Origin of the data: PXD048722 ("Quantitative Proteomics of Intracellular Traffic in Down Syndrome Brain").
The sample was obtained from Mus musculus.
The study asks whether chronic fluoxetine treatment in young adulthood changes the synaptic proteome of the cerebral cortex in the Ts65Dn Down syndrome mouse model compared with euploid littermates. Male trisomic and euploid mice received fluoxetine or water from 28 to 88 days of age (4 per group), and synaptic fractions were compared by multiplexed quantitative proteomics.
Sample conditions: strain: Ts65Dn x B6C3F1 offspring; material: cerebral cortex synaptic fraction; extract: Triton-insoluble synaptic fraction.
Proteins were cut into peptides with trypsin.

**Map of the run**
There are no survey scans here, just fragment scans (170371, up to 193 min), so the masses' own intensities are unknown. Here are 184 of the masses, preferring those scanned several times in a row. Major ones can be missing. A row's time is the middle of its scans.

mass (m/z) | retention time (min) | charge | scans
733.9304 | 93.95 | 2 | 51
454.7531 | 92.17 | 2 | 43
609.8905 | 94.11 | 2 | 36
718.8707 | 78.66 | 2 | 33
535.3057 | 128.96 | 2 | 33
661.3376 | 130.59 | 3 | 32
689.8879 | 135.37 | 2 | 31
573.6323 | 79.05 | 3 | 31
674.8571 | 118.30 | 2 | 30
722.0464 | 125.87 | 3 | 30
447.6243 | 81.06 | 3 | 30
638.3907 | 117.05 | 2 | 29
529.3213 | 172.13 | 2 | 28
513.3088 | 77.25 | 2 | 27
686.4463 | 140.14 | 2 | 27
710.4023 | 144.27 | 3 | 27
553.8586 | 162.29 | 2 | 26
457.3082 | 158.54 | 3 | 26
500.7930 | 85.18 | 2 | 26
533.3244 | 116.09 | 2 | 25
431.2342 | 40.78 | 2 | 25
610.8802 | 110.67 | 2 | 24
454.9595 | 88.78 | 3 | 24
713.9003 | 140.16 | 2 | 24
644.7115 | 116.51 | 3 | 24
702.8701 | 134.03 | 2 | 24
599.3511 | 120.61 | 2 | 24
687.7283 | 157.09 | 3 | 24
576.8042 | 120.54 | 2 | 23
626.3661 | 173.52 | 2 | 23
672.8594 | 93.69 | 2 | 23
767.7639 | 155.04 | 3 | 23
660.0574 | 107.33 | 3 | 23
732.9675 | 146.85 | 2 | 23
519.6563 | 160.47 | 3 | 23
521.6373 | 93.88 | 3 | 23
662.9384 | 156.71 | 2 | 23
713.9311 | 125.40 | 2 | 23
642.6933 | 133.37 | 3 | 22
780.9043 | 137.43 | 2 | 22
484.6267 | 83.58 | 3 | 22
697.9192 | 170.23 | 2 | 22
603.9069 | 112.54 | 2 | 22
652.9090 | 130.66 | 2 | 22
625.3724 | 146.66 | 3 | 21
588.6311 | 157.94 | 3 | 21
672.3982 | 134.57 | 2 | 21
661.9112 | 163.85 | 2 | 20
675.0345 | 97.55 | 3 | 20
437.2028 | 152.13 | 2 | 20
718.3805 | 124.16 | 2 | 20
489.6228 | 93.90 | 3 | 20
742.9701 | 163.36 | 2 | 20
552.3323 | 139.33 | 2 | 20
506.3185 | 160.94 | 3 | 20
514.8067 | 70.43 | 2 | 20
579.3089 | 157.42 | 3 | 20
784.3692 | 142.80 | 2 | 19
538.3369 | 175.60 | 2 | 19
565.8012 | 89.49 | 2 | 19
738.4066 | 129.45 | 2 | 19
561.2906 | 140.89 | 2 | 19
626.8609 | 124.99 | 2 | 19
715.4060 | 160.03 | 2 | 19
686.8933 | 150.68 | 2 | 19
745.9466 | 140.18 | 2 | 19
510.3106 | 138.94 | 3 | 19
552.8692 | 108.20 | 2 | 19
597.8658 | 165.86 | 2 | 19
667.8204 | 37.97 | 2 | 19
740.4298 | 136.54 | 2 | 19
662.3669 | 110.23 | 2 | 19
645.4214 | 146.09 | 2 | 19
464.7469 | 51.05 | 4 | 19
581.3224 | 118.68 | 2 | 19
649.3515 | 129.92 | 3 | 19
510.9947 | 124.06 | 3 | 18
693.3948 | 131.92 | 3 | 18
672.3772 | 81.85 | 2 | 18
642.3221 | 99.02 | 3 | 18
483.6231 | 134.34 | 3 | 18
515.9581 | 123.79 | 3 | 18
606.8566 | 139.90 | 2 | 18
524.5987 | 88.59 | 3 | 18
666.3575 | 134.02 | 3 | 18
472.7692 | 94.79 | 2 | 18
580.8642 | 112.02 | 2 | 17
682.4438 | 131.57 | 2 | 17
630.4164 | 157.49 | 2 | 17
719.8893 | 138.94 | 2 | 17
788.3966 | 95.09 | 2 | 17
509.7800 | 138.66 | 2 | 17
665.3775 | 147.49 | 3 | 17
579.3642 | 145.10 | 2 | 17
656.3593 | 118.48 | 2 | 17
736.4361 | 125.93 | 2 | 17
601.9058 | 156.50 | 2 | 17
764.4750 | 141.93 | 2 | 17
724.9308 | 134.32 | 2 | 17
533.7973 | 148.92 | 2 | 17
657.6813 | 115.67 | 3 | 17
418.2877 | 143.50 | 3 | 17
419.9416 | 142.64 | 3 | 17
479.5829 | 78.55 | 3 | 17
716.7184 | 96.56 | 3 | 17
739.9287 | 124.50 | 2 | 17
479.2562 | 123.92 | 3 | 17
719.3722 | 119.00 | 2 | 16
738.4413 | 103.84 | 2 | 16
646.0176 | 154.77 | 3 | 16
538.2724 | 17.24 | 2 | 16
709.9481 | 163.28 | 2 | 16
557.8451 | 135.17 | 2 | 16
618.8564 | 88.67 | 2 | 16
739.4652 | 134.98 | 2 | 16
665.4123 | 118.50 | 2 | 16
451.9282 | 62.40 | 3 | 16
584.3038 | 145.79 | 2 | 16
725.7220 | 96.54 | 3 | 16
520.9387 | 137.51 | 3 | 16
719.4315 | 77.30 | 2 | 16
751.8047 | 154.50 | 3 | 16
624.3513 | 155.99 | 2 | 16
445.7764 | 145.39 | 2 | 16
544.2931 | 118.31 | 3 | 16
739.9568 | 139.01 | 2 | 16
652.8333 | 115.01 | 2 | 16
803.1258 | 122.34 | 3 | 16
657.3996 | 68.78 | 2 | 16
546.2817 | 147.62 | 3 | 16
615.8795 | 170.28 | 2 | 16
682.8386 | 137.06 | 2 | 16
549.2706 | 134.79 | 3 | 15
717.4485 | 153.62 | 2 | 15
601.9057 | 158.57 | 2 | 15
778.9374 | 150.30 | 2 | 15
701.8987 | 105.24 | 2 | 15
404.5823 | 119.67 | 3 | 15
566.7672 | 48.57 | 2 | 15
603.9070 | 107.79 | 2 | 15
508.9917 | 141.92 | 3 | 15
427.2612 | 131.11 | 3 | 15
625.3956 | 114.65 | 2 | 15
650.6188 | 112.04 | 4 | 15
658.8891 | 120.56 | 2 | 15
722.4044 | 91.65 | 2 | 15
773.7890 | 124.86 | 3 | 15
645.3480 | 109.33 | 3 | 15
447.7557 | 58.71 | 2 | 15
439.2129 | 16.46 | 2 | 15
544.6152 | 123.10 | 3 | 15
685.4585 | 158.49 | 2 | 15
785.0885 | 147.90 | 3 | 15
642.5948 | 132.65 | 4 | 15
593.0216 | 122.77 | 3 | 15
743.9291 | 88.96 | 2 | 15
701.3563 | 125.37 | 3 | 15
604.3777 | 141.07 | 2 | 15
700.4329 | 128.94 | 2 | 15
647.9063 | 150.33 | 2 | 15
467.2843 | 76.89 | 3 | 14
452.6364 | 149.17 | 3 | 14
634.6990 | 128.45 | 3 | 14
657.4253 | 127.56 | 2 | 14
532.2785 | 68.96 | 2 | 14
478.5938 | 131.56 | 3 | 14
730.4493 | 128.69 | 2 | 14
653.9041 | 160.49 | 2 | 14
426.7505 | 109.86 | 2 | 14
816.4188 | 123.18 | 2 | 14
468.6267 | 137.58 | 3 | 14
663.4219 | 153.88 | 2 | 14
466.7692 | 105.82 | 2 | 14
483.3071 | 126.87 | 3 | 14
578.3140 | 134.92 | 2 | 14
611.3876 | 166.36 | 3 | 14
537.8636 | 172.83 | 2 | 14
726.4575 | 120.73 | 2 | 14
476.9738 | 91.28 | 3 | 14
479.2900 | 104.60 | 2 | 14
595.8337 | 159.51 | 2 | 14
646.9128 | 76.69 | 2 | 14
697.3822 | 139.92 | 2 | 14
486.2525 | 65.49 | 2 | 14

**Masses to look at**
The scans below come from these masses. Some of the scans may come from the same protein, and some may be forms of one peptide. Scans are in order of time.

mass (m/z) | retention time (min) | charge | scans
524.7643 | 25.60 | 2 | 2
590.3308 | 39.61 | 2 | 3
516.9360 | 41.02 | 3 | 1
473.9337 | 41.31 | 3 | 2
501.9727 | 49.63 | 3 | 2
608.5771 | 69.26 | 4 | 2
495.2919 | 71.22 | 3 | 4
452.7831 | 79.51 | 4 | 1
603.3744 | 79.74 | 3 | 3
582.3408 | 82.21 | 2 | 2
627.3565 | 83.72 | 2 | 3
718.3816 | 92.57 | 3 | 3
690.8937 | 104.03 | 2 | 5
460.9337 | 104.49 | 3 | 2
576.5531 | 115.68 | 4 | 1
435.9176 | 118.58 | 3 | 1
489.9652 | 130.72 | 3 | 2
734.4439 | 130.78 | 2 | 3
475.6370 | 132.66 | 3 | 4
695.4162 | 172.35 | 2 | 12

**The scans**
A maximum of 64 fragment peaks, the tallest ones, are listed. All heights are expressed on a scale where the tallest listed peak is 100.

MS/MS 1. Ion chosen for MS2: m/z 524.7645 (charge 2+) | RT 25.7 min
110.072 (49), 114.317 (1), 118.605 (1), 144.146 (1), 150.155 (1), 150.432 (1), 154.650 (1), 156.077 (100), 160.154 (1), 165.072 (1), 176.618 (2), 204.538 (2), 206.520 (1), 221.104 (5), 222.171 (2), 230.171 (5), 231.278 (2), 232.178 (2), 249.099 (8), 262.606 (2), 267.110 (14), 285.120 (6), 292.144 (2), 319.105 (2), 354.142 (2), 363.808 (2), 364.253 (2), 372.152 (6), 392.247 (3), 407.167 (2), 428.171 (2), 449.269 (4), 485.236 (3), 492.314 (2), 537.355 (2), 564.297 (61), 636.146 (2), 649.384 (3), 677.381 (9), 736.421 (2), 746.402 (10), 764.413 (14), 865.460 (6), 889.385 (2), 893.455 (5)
What it could be:
1. (+304.21)-SGDISEH, probability 99%
Peak annotations:
ion	m/z
imm. H	110.072
y1	156.077
y2-H2O	267.110
y2	285.120
y3-H2O	354.142
a1	364.253
y3	372.152
b1	392.247
b2	449.269
y4	485.236
b3	564.297
a4	649.384
b4	677.381
a5	736.421
b5-H2O	746.402
b5	764.413
a6	865.460
b6	893.455

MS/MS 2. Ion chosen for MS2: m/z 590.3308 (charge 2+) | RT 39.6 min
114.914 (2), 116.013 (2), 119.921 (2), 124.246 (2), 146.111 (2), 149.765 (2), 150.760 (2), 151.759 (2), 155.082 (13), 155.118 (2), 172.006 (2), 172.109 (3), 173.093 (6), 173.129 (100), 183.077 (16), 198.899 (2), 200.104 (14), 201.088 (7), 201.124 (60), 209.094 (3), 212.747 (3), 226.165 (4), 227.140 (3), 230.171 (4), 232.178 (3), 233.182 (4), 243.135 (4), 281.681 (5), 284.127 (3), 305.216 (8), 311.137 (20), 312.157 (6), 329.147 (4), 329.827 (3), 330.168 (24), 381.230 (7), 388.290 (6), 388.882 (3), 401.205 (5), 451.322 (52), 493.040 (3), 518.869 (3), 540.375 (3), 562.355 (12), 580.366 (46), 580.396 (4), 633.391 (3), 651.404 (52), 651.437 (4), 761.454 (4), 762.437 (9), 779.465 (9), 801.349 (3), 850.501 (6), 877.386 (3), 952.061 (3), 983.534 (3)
What it could be:
1. SLEAQAEK(+304.21), probability 99%
Peak annotations:
ion	m/z
int. AQ-CO	172.109
int. EA-CO	173.093
a2	173.129
int. EA-H2O	183.077
int. AQ	200.104
int. EA	201.088
b2	201.124
int. LE	243.135
intact tag	305.216
int. EAQ-H2O	311.137
b3-H2O	312.157
int. EAQ	329.147
b3	330.168
y4-H2O++	381.230
b4	401.205
y1	451.322
y2-H2O	562.355
y2	580.366
y3-H2O	633.391
y3	651.404
y4-H2O	761.454
y4-NH3	762.437
y4	779.465
y5	850.501

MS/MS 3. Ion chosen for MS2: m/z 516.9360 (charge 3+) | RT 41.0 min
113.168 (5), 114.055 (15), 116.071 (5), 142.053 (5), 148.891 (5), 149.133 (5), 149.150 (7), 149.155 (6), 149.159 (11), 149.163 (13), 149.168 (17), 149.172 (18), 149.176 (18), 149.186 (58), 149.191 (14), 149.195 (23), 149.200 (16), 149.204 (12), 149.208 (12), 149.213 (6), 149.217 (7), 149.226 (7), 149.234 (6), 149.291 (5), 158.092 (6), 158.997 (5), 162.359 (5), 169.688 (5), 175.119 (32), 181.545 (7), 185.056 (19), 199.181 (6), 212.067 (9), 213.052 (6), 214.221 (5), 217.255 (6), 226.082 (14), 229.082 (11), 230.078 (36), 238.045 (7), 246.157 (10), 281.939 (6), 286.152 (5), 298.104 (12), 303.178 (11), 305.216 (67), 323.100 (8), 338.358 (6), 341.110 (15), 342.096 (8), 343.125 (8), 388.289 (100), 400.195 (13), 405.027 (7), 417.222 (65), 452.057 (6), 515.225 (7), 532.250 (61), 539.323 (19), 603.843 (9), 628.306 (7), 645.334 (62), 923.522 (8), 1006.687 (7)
What it could be:
1. (+42.01)-ADNEK(+304.21)LDNQR, probability 99%
Peak annotations:
ion	m/z
b1	114.055
y1-NH3	158.092
y1	175.119
b2	229.082
y2-NH3	286.152
y2	303.178
intact tag	305.216
b3	343.125
y3-NH3	400.195
y3	417.222
y4-NH3	515.225
y4	532.250
y6++	539.323
y7++	603.843
y5-NH3	628.306
y5	645.334

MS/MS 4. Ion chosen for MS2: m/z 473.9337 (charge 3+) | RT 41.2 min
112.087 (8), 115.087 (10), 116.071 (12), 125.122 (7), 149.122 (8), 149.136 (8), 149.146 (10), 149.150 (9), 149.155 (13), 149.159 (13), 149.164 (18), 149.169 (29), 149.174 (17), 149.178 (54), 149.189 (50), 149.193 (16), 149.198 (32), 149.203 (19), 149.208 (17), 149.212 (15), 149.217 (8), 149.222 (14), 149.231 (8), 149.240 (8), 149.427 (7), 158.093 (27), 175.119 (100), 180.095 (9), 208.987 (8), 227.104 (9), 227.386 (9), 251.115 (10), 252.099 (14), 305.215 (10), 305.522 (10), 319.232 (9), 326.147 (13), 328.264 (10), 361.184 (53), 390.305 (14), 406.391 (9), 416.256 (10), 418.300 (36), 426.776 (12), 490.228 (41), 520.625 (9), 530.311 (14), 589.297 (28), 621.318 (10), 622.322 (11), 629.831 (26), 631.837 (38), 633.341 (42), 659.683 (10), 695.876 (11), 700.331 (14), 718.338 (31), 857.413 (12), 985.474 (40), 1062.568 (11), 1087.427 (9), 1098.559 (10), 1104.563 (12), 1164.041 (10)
What it could be:
1. (+304.21)-LQREVEGER, probability 99%
Peak annotations:
ion	m/z
imm. R-NH3	112.087
y1-NH3	158.093
y1	175.119
intact tag	305.215
y3	361.184
a1	390.305
b4++	416.256
b1	418.300
y4	490.228
b6++	530.311
y5	589.297
y6-H2O	700.331
y6	718.338
y7-NH3	857.413
y8-NH3	985.474

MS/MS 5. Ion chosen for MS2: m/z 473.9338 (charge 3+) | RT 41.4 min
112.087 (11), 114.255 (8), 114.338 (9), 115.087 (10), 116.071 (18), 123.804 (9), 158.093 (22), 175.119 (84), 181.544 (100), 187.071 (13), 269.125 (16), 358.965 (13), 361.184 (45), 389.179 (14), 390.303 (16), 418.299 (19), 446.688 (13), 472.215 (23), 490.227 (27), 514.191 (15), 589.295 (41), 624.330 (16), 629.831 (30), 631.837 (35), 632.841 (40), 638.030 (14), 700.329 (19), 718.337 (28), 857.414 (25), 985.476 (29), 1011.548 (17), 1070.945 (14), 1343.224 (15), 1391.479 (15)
Same precursor as scan 4 and at about the same time. Recurring here: scan 4's b1, y1, y3, y4, y5 and y6.
What it could be:
1. (+304.21)-LQREVEGER, probability 99%
Peak annotations:
ion	m/z
imm. R-NH3	112.087
y1-NH3	158.093
y1	175.119
int. EG	187.071
y3	361.184
a1	390.303
b1	418.299
y4-H2O	472.215
y4	490.227
y5	589.295
y6-H2O	700.329
y6	718.337
y7-NH3	857.414
y8-NH3	985.476

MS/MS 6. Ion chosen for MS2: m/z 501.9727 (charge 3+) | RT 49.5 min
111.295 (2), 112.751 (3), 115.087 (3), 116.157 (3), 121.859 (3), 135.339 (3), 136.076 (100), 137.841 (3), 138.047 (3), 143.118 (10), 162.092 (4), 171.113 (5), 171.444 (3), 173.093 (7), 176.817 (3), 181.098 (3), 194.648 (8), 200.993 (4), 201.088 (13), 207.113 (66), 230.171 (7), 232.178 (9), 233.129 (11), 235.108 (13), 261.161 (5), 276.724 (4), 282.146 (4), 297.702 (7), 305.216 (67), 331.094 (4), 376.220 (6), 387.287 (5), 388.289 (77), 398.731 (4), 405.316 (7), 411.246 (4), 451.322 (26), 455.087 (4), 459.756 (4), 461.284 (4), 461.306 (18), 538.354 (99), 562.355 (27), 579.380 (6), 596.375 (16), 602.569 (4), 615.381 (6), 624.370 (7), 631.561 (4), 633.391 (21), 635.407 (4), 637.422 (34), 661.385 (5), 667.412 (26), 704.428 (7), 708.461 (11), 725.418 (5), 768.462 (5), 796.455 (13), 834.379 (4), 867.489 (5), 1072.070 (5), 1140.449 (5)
What it could be:
1. AYK(+304.21)EAVSK(+304.21), probability 99%
Peak annotations:
ion	m/z
imm. Y	136.076
int. AV-CO	143.118
int. AV	171.113
int. EA-CO	173.093
int. EA	201.088
a2	207.113
b2	235.108
intact tag	305.216
b4++	398.731
y1	451.322
y2	538.354
int. K(+304.21)E	562.355
int. YK(+304.21)	596.375
int. K(+304.21)EA-H2O	615.381
int. K(+304.21)EA	633.391
y6++	635.407
y3	637.422
b3	667.412
y4	708.461
int. YK(+304.21)E	725.418
a4	768.462
b4	796.455
b5	867.489

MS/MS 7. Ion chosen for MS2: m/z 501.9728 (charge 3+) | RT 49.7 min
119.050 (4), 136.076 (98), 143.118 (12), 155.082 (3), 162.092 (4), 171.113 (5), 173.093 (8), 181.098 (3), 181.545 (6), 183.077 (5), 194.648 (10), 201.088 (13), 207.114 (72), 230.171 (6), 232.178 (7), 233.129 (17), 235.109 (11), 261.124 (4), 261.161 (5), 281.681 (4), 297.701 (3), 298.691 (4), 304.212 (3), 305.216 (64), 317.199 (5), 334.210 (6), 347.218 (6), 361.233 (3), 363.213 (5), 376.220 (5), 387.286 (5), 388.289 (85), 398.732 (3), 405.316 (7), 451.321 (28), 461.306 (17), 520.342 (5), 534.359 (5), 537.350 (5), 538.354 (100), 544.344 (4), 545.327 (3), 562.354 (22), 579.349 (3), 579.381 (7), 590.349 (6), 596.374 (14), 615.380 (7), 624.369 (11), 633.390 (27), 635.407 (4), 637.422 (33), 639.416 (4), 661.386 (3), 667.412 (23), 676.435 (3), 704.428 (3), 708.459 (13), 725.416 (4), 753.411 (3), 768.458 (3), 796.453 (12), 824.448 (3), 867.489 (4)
The same precursor as scan 6 and at about the same time. The peaks in common include that scan's b4, b4++, b5, y1, y2, y3, y4 and y6++.
What it could be:
1. AYK(+304.21)EAVSK(+304.21), probability 99%
Peak annotations:
ion	m/z
imm. Y	136.076
int. AV-CO	143.118
int. AV	171.113
int. EA-CO	173.093
int. EA-H2O	183.077
int. EA	201.088
a2	207.114
b2	235.109
intact tag	305.216
b3++	334.210
b4++	398.732
y1	451.321
y2-H2O	520.342
int. K(+304.21)E-CO	534.359
y2	538.354
int. K(+304.21)E-H2O	544.344
int. K(+304.21)E	562.354
int. YK(+304.21)	596.374
int. K(+304.21)EA-H2O	615.380
int. K(+304.21)EA	633.390
y6++	635.407
y3	637.422
a3	639.416
b3	667.412
y4	708.459
int. YK(+304.21)E	725.416
a4	768.458
b4	796.453
b5	867.489

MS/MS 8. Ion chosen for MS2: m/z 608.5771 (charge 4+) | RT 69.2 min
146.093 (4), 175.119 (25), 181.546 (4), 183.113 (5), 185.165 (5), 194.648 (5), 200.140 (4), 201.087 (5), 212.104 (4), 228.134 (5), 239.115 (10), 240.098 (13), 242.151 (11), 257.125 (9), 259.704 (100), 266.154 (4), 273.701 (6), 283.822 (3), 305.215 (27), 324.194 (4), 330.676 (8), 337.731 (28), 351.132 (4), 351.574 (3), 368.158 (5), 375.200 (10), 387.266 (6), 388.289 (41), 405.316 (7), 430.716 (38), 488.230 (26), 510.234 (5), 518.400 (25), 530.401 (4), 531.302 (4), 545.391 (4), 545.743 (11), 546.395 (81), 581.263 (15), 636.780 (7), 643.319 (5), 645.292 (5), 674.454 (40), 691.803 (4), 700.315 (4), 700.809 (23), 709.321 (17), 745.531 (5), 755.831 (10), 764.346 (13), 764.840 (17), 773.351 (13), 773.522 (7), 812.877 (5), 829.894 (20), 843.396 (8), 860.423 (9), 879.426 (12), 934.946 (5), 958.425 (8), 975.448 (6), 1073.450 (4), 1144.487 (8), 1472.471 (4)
What it could be:
1. K(+304.21)IQVLQQQADDAEERAER, probability 99%
Peak annotations:
ion	m/z
y1	175.119
int. QV-CO	200.140
int. AE	201.087
int. QV	228.134
int. IQ	242.151
int. QQ	257.125
y4++	266.154
b2++	273.701
intact tag	305.215
y5++	330.676
b3++	337.731
y3	375.200
b4++	387.266
a1	405.316
y7++	430.716
y8++	488.230
a2	518.400
y4	531.302
y9++	545.743
b2	546.395
y10++	581.263
y11-NH3++	636.780
y5-NH3	643.319
y11++	645.292
b3	674.454
y12-H2O++	700.315
y12-NH3++	700.809
y12++	709.321
a4	745.531
y13-H2O++	764.346
y13-NH3++	764.840
y13++	773.351
b4	773.522
y14++	829.894
y7-NH3	843.396
y7	860.423
y15++	879.426
y16-NH3++	934.946
y8-NH3	958.425
y8	975.448
y9-NH3	1073.450
y10-NH3	1144.487

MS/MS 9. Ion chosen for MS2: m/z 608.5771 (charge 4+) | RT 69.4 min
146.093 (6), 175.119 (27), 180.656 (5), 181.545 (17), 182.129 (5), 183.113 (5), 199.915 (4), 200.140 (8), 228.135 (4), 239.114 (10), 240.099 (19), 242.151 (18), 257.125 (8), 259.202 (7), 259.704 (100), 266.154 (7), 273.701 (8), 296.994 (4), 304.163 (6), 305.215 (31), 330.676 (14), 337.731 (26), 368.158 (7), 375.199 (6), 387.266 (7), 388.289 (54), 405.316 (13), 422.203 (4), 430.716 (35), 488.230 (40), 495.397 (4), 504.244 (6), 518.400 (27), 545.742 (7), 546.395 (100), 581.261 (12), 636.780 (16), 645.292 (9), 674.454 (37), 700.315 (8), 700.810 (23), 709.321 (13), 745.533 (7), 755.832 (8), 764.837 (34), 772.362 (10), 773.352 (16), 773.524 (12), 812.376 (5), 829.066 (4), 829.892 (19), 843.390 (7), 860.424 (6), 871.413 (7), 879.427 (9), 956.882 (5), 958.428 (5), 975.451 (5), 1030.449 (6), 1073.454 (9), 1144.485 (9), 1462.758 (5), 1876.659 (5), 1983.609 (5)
Same precursor as scan 8 and at about the same time. Recurring here: that scan's y8++, y9++, y10++, y11++, y12++, y13++, y14++ and y15++.
What it could be:
1. K(+304.21)IQVLQQQADDAEERAER, probability 99%
Peak annotations:
ion	m/z
y1	175.119
int. QV-CO	200.140
int. QV	228.135
int. IQ	242.151
int. QQ	257.125
y4++	266.154
b2++	273.701
y2	304.163
intact tag	305.215
y5++	330.676
b3++	337.731
y3	375.199
b4++	387.266
a1	405.316
y7-NH3++	422.203
y7++	430.716
y8++	488.230
a2	518.400
y9++	545.742
b2	546.395
y10++	581.261
y11-NH3++	636.780
y11++	645.292
b3	674.454
y12-H2O++	700.315
y12-NH3++	700.810
y12++	709.321
a4	745.533
y13-NH3++	764.837
y6-NH3	772.362
y13++	773.352
b4	773.524
y14++	829.892
y7-NH3	843.390
y7	860.424
y15++	879.427
y8-NH3	958.428
y8	975.451
y9-NH3	1073.454
y10-NH3	1144.485

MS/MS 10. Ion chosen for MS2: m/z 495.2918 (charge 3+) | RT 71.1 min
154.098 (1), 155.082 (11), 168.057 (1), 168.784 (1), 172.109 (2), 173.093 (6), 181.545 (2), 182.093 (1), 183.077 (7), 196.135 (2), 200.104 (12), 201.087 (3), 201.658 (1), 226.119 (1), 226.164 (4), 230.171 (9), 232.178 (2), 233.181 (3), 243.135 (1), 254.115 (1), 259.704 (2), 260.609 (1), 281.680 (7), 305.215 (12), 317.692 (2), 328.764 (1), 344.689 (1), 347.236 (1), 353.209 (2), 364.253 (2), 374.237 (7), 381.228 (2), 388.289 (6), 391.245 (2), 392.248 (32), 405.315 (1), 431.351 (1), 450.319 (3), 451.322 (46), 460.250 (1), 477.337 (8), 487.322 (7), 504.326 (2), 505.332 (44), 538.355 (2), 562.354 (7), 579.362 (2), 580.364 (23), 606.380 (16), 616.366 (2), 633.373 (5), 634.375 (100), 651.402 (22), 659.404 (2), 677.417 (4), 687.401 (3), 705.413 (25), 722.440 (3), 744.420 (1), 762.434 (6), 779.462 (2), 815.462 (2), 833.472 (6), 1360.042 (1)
Relative to scan 2, this peptide measures about 304.21 Da heavier. The peaks in common include that scan's y1, y2, y3 and y4. Shifted by that mass: that scan's b2 to 505.332, b3 to 634.375, b4 to 705.413.
What it could be:
1. (+304.21)-SLEAQAEK(+304.21), probability 99%
Peak annotations:
ion	m/z
int. AQ-CO	172.109
int. EA-CO	173.093
int. EA-H2O	183.077
int. AQ	200.104
int. EA	201.087
y1++	226.164
int. LE	243.135
y2-H2O++	281.680
intact tag	305.215
y3-NH3++	317.692
a1	364.253
y4-H2O++	381.228
b1	392.248
y1	451.322
a2	477.337
b2-H2O	487.322
b2	505.332
y2-H2O	562.354
y2	580.364
a3	606.380
b3-H2O	616.366
b3	634.375
y3	651.402
a4	677.417
b4-H2O	687.401
b4	705.413
y4-NH3	762.434
y4	779.462
b5-H2O	815.462
b5	833.472

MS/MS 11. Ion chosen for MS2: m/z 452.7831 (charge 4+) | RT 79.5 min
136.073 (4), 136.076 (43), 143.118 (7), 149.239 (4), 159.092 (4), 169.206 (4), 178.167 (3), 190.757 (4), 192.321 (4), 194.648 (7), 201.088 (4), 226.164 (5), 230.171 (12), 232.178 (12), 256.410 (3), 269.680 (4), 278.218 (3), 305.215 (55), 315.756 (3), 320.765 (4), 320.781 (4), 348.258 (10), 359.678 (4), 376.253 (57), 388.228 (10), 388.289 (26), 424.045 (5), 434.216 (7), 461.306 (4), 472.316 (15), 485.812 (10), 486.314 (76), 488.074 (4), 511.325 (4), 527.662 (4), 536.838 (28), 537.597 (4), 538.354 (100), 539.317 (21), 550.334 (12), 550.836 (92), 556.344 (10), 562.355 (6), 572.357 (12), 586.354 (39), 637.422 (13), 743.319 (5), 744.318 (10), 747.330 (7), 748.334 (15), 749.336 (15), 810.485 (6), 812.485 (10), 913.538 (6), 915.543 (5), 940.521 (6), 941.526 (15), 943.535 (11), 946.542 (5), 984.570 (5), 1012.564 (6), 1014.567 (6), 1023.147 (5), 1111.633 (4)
Relative to scan 7, this peptide measures about 304.21 Da heavier. Shared peaks include that scan's y2 and y3. Shifted by that mass, divided by the ion's charge: scan 7's b2 to 539.317, b3++ to 486.314, b4++ to 550.836.
What it could be:
1. (+304.21)-AYK(+304.21)EAVSK(+304.21), probability 99%
Peak annotations:
ion	m/z
imm. Y	136.076
int. EA	201.088
y1++	226.164
y2++	269.680
intact tag	305.215
a1	348.258
b1	376.253
b3++	486.314
a2	511.325
y2	538.354
b2	539.317
b4++	550.836
int. K(+304.21)E	562.355
b5++	586.354
y3	637.422

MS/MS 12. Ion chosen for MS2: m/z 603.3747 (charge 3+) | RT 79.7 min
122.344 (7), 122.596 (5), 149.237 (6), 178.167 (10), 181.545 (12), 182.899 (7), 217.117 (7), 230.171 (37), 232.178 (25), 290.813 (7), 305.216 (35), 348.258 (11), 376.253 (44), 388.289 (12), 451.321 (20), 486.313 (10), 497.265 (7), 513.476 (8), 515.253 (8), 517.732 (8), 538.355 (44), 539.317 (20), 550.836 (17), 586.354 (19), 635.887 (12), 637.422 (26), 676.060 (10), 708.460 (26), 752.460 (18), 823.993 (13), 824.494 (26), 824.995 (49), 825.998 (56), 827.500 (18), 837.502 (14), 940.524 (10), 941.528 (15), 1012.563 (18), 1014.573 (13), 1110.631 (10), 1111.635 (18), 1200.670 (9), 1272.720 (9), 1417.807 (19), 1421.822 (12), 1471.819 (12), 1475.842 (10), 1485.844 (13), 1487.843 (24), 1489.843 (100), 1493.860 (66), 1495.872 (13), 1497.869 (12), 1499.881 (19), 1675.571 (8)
Same neutral mass as scan 11, at another charge and at about the same time. Recurring here: scan 11's b1, b2, b3++, b4++, b5++, y2 and y3.
What it could be:
1. (+304.21)-AYK(+304.21)EAVSK(+304.21), probability 99%
Peak annotations:
ion	m/z
intact tag	305.216
a1	348.258
b1	376.253
y1	451.321
b3++	486.313
y2	538.355
b2	539.317
b4++	550.836
b5++	586.354
b6++	635.887
y3	637.422
y4	708.460
y5	837.502

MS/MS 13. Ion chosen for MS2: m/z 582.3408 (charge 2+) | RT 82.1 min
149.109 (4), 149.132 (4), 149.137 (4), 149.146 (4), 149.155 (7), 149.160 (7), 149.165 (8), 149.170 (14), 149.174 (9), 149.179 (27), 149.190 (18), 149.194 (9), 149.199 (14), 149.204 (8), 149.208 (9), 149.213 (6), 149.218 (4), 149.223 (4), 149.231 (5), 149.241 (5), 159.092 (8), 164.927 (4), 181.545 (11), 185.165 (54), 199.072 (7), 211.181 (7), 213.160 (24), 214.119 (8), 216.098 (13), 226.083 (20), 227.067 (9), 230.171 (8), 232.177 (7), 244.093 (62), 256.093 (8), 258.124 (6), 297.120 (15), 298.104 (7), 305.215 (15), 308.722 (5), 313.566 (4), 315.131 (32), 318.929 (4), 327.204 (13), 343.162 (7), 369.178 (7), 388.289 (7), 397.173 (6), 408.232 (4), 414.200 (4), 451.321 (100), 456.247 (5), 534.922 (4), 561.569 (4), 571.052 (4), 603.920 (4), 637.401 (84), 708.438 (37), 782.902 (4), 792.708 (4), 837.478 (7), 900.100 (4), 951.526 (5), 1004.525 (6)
What it could be:
1. LVNEAWK(+304.21), probability 95%
Peak annotations:
ion	m/z
imm. W	159.092
a2	185.165
b2	213.160
int. VN	214.119
int. NE-CO	216.098
int. NE-H2O	226.083
int. NE	244.093
int. AW	258.124
int. NEA-H2O	297.120
intact tag	305.215
int. NEA	315.131
b3	327.204
int. VNE	343.162
int. VNEA	414.200
y1	451.321
b4	456.247
y2	637.401
y3	708.438
y4	837.478
y5	951.526

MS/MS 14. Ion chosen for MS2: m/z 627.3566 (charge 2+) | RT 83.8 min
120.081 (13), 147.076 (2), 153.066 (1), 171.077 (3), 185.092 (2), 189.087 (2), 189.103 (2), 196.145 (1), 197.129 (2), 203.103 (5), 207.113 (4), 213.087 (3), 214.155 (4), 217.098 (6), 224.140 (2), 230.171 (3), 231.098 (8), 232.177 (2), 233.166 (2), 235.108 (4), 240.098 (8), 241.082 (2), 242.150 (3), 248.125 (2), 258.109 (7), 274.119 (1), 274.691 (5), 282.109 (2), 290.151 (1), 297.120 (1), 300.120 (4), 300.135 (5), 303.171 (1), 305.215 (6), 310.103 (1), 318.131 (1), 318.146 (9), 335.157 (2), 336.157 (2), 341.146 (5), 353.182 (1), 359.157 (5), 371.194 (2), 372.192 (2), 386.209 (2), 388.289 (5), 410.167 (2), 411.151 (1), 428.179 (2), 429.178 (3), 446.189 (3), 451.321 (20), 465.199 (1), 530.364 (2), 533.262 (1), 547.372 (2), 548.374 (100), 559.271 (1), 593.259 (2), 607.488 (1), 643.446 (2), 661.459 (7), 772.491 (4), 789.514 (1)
What it could be:
1. FSTEQLPK(+304.21), probability 99%
Peak annotations:
ion	m/z
imm. F	120.081
int. ST-H2O	171.077
int. ST	189.087
int. TE-CO	203.103
a2	207.113
int. TE-H2O	213.087
int. QL-CO	214.155
b2-H2O	217.098
int. TE	231.098
b2	235.108
int. EQ-H2O	240.098
int. QL	242.150
int. EQ	258.109
int. STE-H2O	300.120
intact tag	305.215
int. STE	318.131
b3-H2O	318.146
b3	336.157
int. TEQ-H2O	341.146
int. EQL-H2O	353.182
int. TEQ	359.157
int. EQL	371.194
int. STEQ	446.189
y1	451.321
b4	465.199
y2-H2O	530.364
y2	548.374
b5	593.259
y3-H2O	643.446
y3	661.459
y4-NH3	772.491
y4	789.514

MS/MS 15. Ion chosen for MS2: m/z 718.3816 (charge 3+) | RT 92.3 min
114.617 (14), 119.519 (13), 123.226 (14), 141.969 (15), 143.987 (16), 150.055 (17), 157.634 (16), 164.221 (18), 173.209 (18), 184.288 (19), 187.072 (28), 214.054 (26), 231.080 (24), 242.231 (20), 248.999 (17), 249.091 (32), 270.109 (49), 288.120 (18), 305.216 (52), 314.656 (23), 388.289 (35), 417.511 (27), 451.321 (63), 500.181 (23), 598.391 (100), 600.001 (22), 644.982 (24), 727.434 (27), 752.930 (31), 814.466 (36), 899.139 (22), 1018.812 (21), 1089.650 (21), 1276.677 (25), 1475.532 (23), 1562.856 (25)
What it could be: unknown

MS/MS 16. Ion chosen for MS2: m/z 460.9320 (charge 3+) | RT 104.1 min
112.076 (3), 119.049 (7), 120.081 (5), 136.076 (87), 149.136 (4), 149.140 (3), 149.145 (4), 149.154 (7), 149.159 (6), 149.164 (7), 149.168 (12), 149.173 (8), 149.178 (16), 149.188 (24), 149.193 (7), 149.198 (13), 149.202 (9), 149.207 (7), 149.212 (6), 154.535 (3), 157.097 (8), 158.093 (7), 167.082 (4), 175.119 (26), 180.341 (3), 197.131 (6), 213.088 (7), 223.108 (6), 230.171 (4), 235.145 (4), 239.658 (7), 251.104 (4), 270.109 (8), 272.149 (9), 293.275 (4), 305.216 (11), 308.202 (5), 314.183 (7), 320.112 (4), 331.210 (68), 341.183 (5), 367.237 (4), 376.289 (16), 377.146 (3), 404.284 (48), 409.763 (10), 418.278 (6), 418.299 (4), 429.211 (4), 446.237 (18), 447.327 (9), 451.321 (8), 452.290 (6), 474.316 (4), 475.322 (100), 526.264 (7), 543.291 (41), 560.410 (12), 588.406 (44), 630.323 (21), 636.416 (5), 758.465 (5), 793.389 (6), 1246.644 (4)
What it could be:
1. (+304.21)-VAIYSPDGVR, probability 99%
Peak annotations:
ion	m/z
imm. Y	136.076
int. GV	157.097
y1-NH3	158.093
y1	175.119
int. PD	213.088
int. YS-CO	223.108
int. YS	251.104
int. PDG	270.109
y5++	272.149
intact tag	305.216
y3-NH3	314.183
y3	331.210
a1	376.289
b1	404.284
y4-NH3	429.211
y4	446.237
a2	447.327
b2	475.322
y5-NH3	526.264
y5	543.291
a3	560.410
b3	588.406
y6	630.323
y7	793.389

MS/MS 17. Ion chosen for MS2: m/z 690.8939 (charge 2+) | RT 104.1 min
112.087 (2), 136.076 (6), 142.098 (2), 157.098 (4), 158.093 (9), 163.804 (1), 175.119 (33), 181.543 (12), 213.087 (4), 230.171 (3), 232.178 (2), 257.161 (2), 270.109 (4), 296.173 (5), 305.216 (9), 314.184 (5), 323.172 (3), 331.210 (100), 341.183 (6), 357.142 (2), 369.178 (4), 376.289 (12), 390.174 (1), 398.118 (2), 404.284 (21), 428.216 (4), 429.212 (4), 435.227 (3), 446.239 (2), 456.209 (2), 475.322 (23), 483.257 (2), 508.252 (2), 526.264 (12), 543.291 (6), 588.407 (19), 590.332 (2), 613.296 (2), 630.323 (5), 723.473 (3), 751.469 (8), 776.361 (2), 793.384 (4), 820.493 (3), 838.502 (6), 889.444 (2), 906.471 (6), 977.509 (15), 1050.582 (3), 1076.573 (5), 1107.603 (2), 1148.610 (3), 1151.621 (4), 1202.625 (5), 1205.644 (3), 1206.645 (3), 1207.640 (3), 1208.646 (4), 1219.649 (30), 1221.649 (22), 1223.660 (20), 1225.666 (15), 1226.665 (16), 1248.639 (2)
Same neutral mass as scan 16, at another charge and at about the same time. Recurring here: scan 16's b2, b3, y1, y3, y4, y5, y6 and y7.
What it could be:
1. (+304.21)-VAIYSPDGVR, probability 99%
Peak annotations:
ion	m/z
imm. R-NH3	112.087
imm. Y	136.076
int. GV	157.098
y1-NH3	158.093
y1	175.119
int. PD	213.087
y2-NH3	257.161
int. PDG	270.109
intact tag	305.216
y3-NH3	314.184
y3	331.210
int. SPDG	357.142
int. PDGV	369.178
a1	376.289
b1	404.284
y4-NH3	429.212
int. AIYS	435.227
y4	446.239
b2	475.322
y5-NH3	526.264
y5	543.291
b3	588.407
y6-NH3	613.296
y6	630.323
a4	723.473
b4	751.469
y7-NH3	776.361
y7	793.384
b5-H2O	820.493
b5	838.502
y8-NH3	889.444
y8	906.471
y9	977.509
b7	1050.582
b8	1107.603

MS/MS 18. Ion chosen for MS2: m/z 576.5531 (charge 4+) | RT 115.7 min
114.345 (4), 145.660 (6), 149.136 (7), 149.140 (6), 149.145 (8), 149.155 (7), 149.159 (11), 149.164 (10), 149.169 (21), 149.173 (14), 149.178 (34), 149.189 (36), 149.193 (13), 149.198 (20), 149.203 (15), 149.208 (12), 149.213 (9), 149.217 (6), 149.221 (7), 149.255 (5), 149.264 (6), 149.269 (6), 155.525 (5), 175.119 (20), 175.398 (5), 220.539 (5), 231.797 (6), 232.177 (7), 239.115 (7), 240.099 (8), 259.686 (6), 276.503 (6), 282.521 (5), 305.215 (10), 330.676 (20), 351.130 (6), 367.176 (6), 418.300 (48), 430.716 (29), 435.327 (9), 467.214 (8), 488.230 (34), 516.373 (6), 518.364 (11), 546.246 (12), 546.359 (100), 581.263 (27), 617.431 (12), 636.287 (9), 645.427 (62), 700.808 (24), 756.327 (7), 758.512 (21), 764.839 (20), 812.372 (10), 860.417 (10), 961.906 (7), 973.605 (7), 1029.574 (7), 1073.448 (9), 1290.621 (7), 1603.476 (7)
Compared with scan 8, the neutral mass is about 128.10 Da lighter. Recurring here: that scan's y1, y5++, y7, y7++, y8++ and y10++. Shifted by that mass: scan 8's b2 to 418.300 (b1 here), b3 to 546.359 (b2 here), b4 to 645.427 (b3 here).
What it could be:
1. (+304.21)-IQVLQQQADDAEERAER, probability 99%
Peak annotations:
ion	m/z
y1	175.119
intact tag	305.215
y5++	330.676
b1	418.300
y7++	430.716
y8++	488.230
a2	518.364
b2	546.359
y10++	581.263
a3	617.431
y11-H2O++	636.287
b3	645.427
y12-NH3++	700.808
b4	758.512
y13-NH3++	764.839
y7	860.417
y9-NH3	1073.448

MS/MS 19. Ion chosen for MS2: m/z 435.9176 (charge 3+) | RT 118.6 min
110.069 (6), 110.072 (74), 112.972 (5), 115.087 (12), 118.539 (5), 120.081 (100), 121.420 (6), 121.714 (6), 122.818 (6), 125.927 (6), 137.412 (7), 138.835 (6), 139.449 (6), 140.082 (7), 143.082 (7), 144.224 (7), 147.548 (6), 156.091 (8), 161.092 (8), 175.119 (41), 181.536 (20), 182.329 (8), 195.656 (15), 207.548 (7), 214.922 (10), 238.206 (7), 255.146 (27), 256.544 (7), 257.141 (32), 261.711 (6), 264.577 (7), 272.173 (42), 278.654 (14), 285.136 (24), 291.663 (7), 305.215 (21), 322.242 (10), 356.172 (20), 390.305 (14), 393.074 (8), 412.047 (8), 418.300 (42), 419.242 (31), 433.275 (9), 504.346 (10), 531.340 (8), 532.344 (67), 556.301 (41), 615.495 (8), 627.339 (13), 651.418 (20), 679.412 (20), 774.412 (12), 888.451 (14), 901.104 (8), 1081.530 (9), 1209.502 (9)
What it could be:
1. (+304.21)-INFAHFPR, probability 99%
Peak annotations:
ion	m/z
imm. H	110.072
imm. F	120.081
y1	175.119
y2-NH3	255.146
int. HF-CO	257.141
y2	272.173
y4++	278.654
int. HF	285.136
intact tag	305.215
int. FAH	356.172
a1	390.305
b1	418.300
y3	419.242
a2	504.346
b2	532.344
y4	556.301
y5	627.339
a3	651.418
b3	679.412
y6	774.412
y7	888.451

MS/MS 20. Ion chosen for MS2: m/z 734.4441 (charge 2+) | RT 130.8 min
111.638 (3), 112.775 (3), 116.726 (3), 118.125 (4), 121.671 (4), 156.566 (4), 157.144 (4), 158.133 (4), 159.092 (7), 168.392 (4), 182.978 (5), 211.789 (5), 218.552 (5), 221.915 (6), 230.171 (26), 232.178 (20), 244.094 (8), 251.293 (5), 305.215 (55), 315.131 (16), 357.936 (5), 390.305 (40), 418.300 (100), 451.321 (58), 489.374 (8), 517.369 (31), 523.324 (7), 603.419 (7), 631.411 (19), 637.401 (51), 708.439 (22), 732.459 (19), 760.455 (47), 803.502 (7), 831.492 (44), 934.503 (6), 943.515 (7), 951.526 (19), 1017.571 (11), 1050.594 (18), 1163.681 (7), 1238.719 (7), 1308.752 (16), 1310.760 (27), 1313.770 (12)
Relative to scan 13, this peptide measures about 304.21 Da heavier. Shared peaks include scan 13's y1, y2, y3 and y5. Moved by the same mass: that scan's b2 to 517.369, b3 to 631.411, b4 to 760.455.
What it could be:
1. (+304.21)-LVNEAWK(+304.21), probability 99%
Peak annotations:
ion	m/z
imm. W	159.092
int. NE	244.094
intact tag	305.215
int. NEA	315.131
a1	390.305
b1	418.300
y1	451.321
a2	489.374
b2	517.369
a3	603.419
b3	631.411
y2	637.401
y3	708.439
a4	732.459
b4	760.455
a5	803.502
b5	831.492
y5-NH3	934.503
y5	951.526
b6	1017.571
y6	1050.594

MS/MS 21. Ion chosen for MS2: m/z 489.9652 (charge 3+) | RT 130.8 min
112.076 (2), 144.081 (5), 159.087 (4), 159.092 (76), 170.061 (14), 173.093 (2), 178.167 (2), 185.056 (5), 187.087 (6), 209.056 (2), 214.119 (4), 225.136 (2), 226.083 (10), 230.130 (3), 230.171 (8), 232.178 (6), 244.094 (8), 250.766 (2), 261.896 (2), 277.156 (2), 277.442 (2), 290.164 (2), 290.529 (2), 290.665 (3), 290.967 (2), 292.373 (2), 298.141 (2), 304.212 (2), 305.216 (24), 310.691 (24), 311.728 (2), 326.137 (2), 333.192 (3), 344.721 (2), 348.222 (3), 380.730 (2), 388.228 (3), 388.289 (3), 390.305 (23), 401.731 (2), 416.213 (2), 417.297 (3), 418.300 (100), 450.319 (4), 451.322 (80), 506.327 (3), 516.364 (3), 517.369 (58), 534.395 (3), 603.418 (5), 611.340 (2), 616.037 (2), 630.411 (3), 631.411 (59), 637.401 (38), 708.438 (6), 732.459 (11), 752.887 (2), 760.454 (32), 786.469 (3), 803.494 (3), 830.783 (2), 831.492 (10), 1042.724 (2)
Same neutral mass as scan 20, at another charge and at about the same time. The peaks in common include that scan's b1, b2, b3, b4, b5, y1, y2 and y3.
What it could be:
1. (+304.21)-LVNEAWK(+304.21), probability 99%
Peak annotations:
ion	m/z
imm. W	159.092
int. VN	214.119
int. NE-H2O	226.083
int. NE	244.094
intact tag	305.216
y2-NH3++	310.691
a1	390.305
b1	418.300
y1	451.322
b2	517.369
a3	603.418
b3	631.411
y2	637.401
y3	708.438
a4	732.459
b4	760.454
a5	803.494
b5	831.492

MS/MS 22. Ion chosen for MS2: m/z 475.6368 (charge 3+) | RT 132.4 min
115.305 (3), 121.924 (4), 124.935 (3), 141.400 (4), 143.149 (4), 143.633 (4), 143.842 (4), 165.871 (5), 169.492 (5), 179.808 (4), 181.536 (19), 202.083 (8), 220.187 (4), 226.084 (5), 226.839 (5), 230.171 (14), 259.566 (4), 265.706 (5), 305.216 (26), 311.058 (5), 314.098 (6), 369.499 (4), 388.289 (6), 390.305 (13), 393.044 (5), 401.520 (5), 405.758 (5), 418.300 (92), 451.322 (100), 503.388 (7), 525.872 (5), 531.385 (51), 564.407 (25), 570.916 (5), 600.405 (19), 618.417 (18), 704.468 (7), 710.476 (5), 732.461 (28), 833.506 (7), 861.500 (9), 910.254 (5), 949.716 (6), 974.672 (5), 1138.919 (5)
What it could be:
1. (+304.21)-LLSNELK(+304.21), probability 98%
Peak annotations:
ion	m/z
int. SN	202.083
intact tag	305.216
a1	390.305
b1	418.300
y1	451.322
a2	503.388
b2	531.385
y2	564.407
b3-H2O	600.405
b3	618.417
a4	704.468
b4	732.461
a5	833.506
b5	861.500

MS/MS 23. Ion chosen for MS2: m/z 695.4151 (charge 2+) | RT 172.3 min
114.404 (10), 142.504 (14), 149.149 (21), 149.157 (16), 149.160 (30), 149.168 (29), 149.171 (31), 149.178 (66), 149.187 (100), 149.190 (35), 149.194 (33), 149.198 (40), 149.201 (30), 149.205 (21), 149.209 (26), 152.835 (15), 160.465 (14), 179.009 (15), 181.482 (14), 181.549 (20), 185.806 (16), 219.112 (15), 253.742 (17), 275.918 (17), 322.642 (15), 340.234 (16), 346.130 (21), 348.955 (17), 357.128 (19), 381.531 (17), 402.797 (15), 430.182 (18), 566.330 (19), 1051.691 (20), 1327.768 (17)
What it could be: no confident match

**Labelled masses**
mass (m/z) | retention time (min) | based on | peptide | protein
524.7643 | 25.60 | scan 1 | (+304.21)-SGDISEH | Tfam
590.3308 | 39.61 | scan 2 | SLEAQAEK(+304.21) | Tpm3 (or a close relative)
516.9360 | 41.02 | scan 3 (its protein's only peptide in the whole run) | (+42.01)-ADNEK(+304.21)LDNQR | Kpna4 (rests on one peptide)
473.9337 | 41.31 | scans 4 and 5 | (+304.21)-LQREVEGER | Tpm3
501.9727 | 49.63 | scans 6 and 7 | AYK(+304.21)EAVSK(+304.21) | Tfam
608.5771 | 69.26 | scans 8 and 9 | K(+304.21)IQVLQQQADDAEERAER | Tpm3
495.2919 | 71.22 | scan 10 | (+304.21)-SLEAQAEK(+304.21) | Tpm3 (or a close relative)
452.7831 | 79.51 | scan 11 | (+304.21)-AYK(+304.21)EAVSK(+304.21) | Tfam
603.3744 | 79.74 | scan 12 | (+304.21)-AYK(+304.21)EAVSK(+304.21) | Tfam
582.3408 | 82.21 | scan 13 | LVNEAWK(+304.21) | Tfam
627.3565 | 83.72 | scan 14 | FSTEQLPK(+304.21) | Tfam
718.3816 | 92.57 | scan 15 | not assigned | -
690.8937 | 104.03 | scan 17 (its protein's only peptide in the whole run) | (+304.21)-VAIYSPDGVR | Mcu (rests on one peptide)
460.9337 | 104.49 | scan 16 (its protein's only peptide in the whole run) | (+304.21)-VAIYSPDGVR | Mcu (rests on one peptide)
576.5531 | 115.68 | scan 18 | (+304.21)-IQVLQQQADDAEERAER | Tpm3
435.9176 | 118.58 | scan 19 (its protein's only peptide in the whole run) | (+304.21)-INFAHFPR | Lrrtm4 (rests on one peptide)
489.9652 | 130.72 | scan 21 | (+304.21)-LVNEAWK(+304.21) | Tfam
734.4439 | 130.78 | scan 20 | (+304.21)-LVNEAWK(+304.21) | Tfam
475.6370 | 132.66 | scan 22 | (+304.21)-LLSNELK(+304.21) | Tpm3
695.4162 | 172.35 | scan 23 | not assigned | -

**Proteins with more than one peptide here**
- Scans 1, 6, 7, 11, 12, 13, 14, 20 and 21: 4 peptides of Transcription factor A, mitochondrial (Tfam, P40630). These scans cover residues 59-66, 108-115, 183-189 and 237-243 of its 243 residues.
- Scans 2, 4, 5, 8, 9, 10, 18 and 22: 5 peptides of Tropomyosin 3, gamma (Tpm3, D3Z6I8). These scans cover residues 13-39, 170-177 and 233-239 of its 247 residues. 1 of the peptides could also come from a close relative.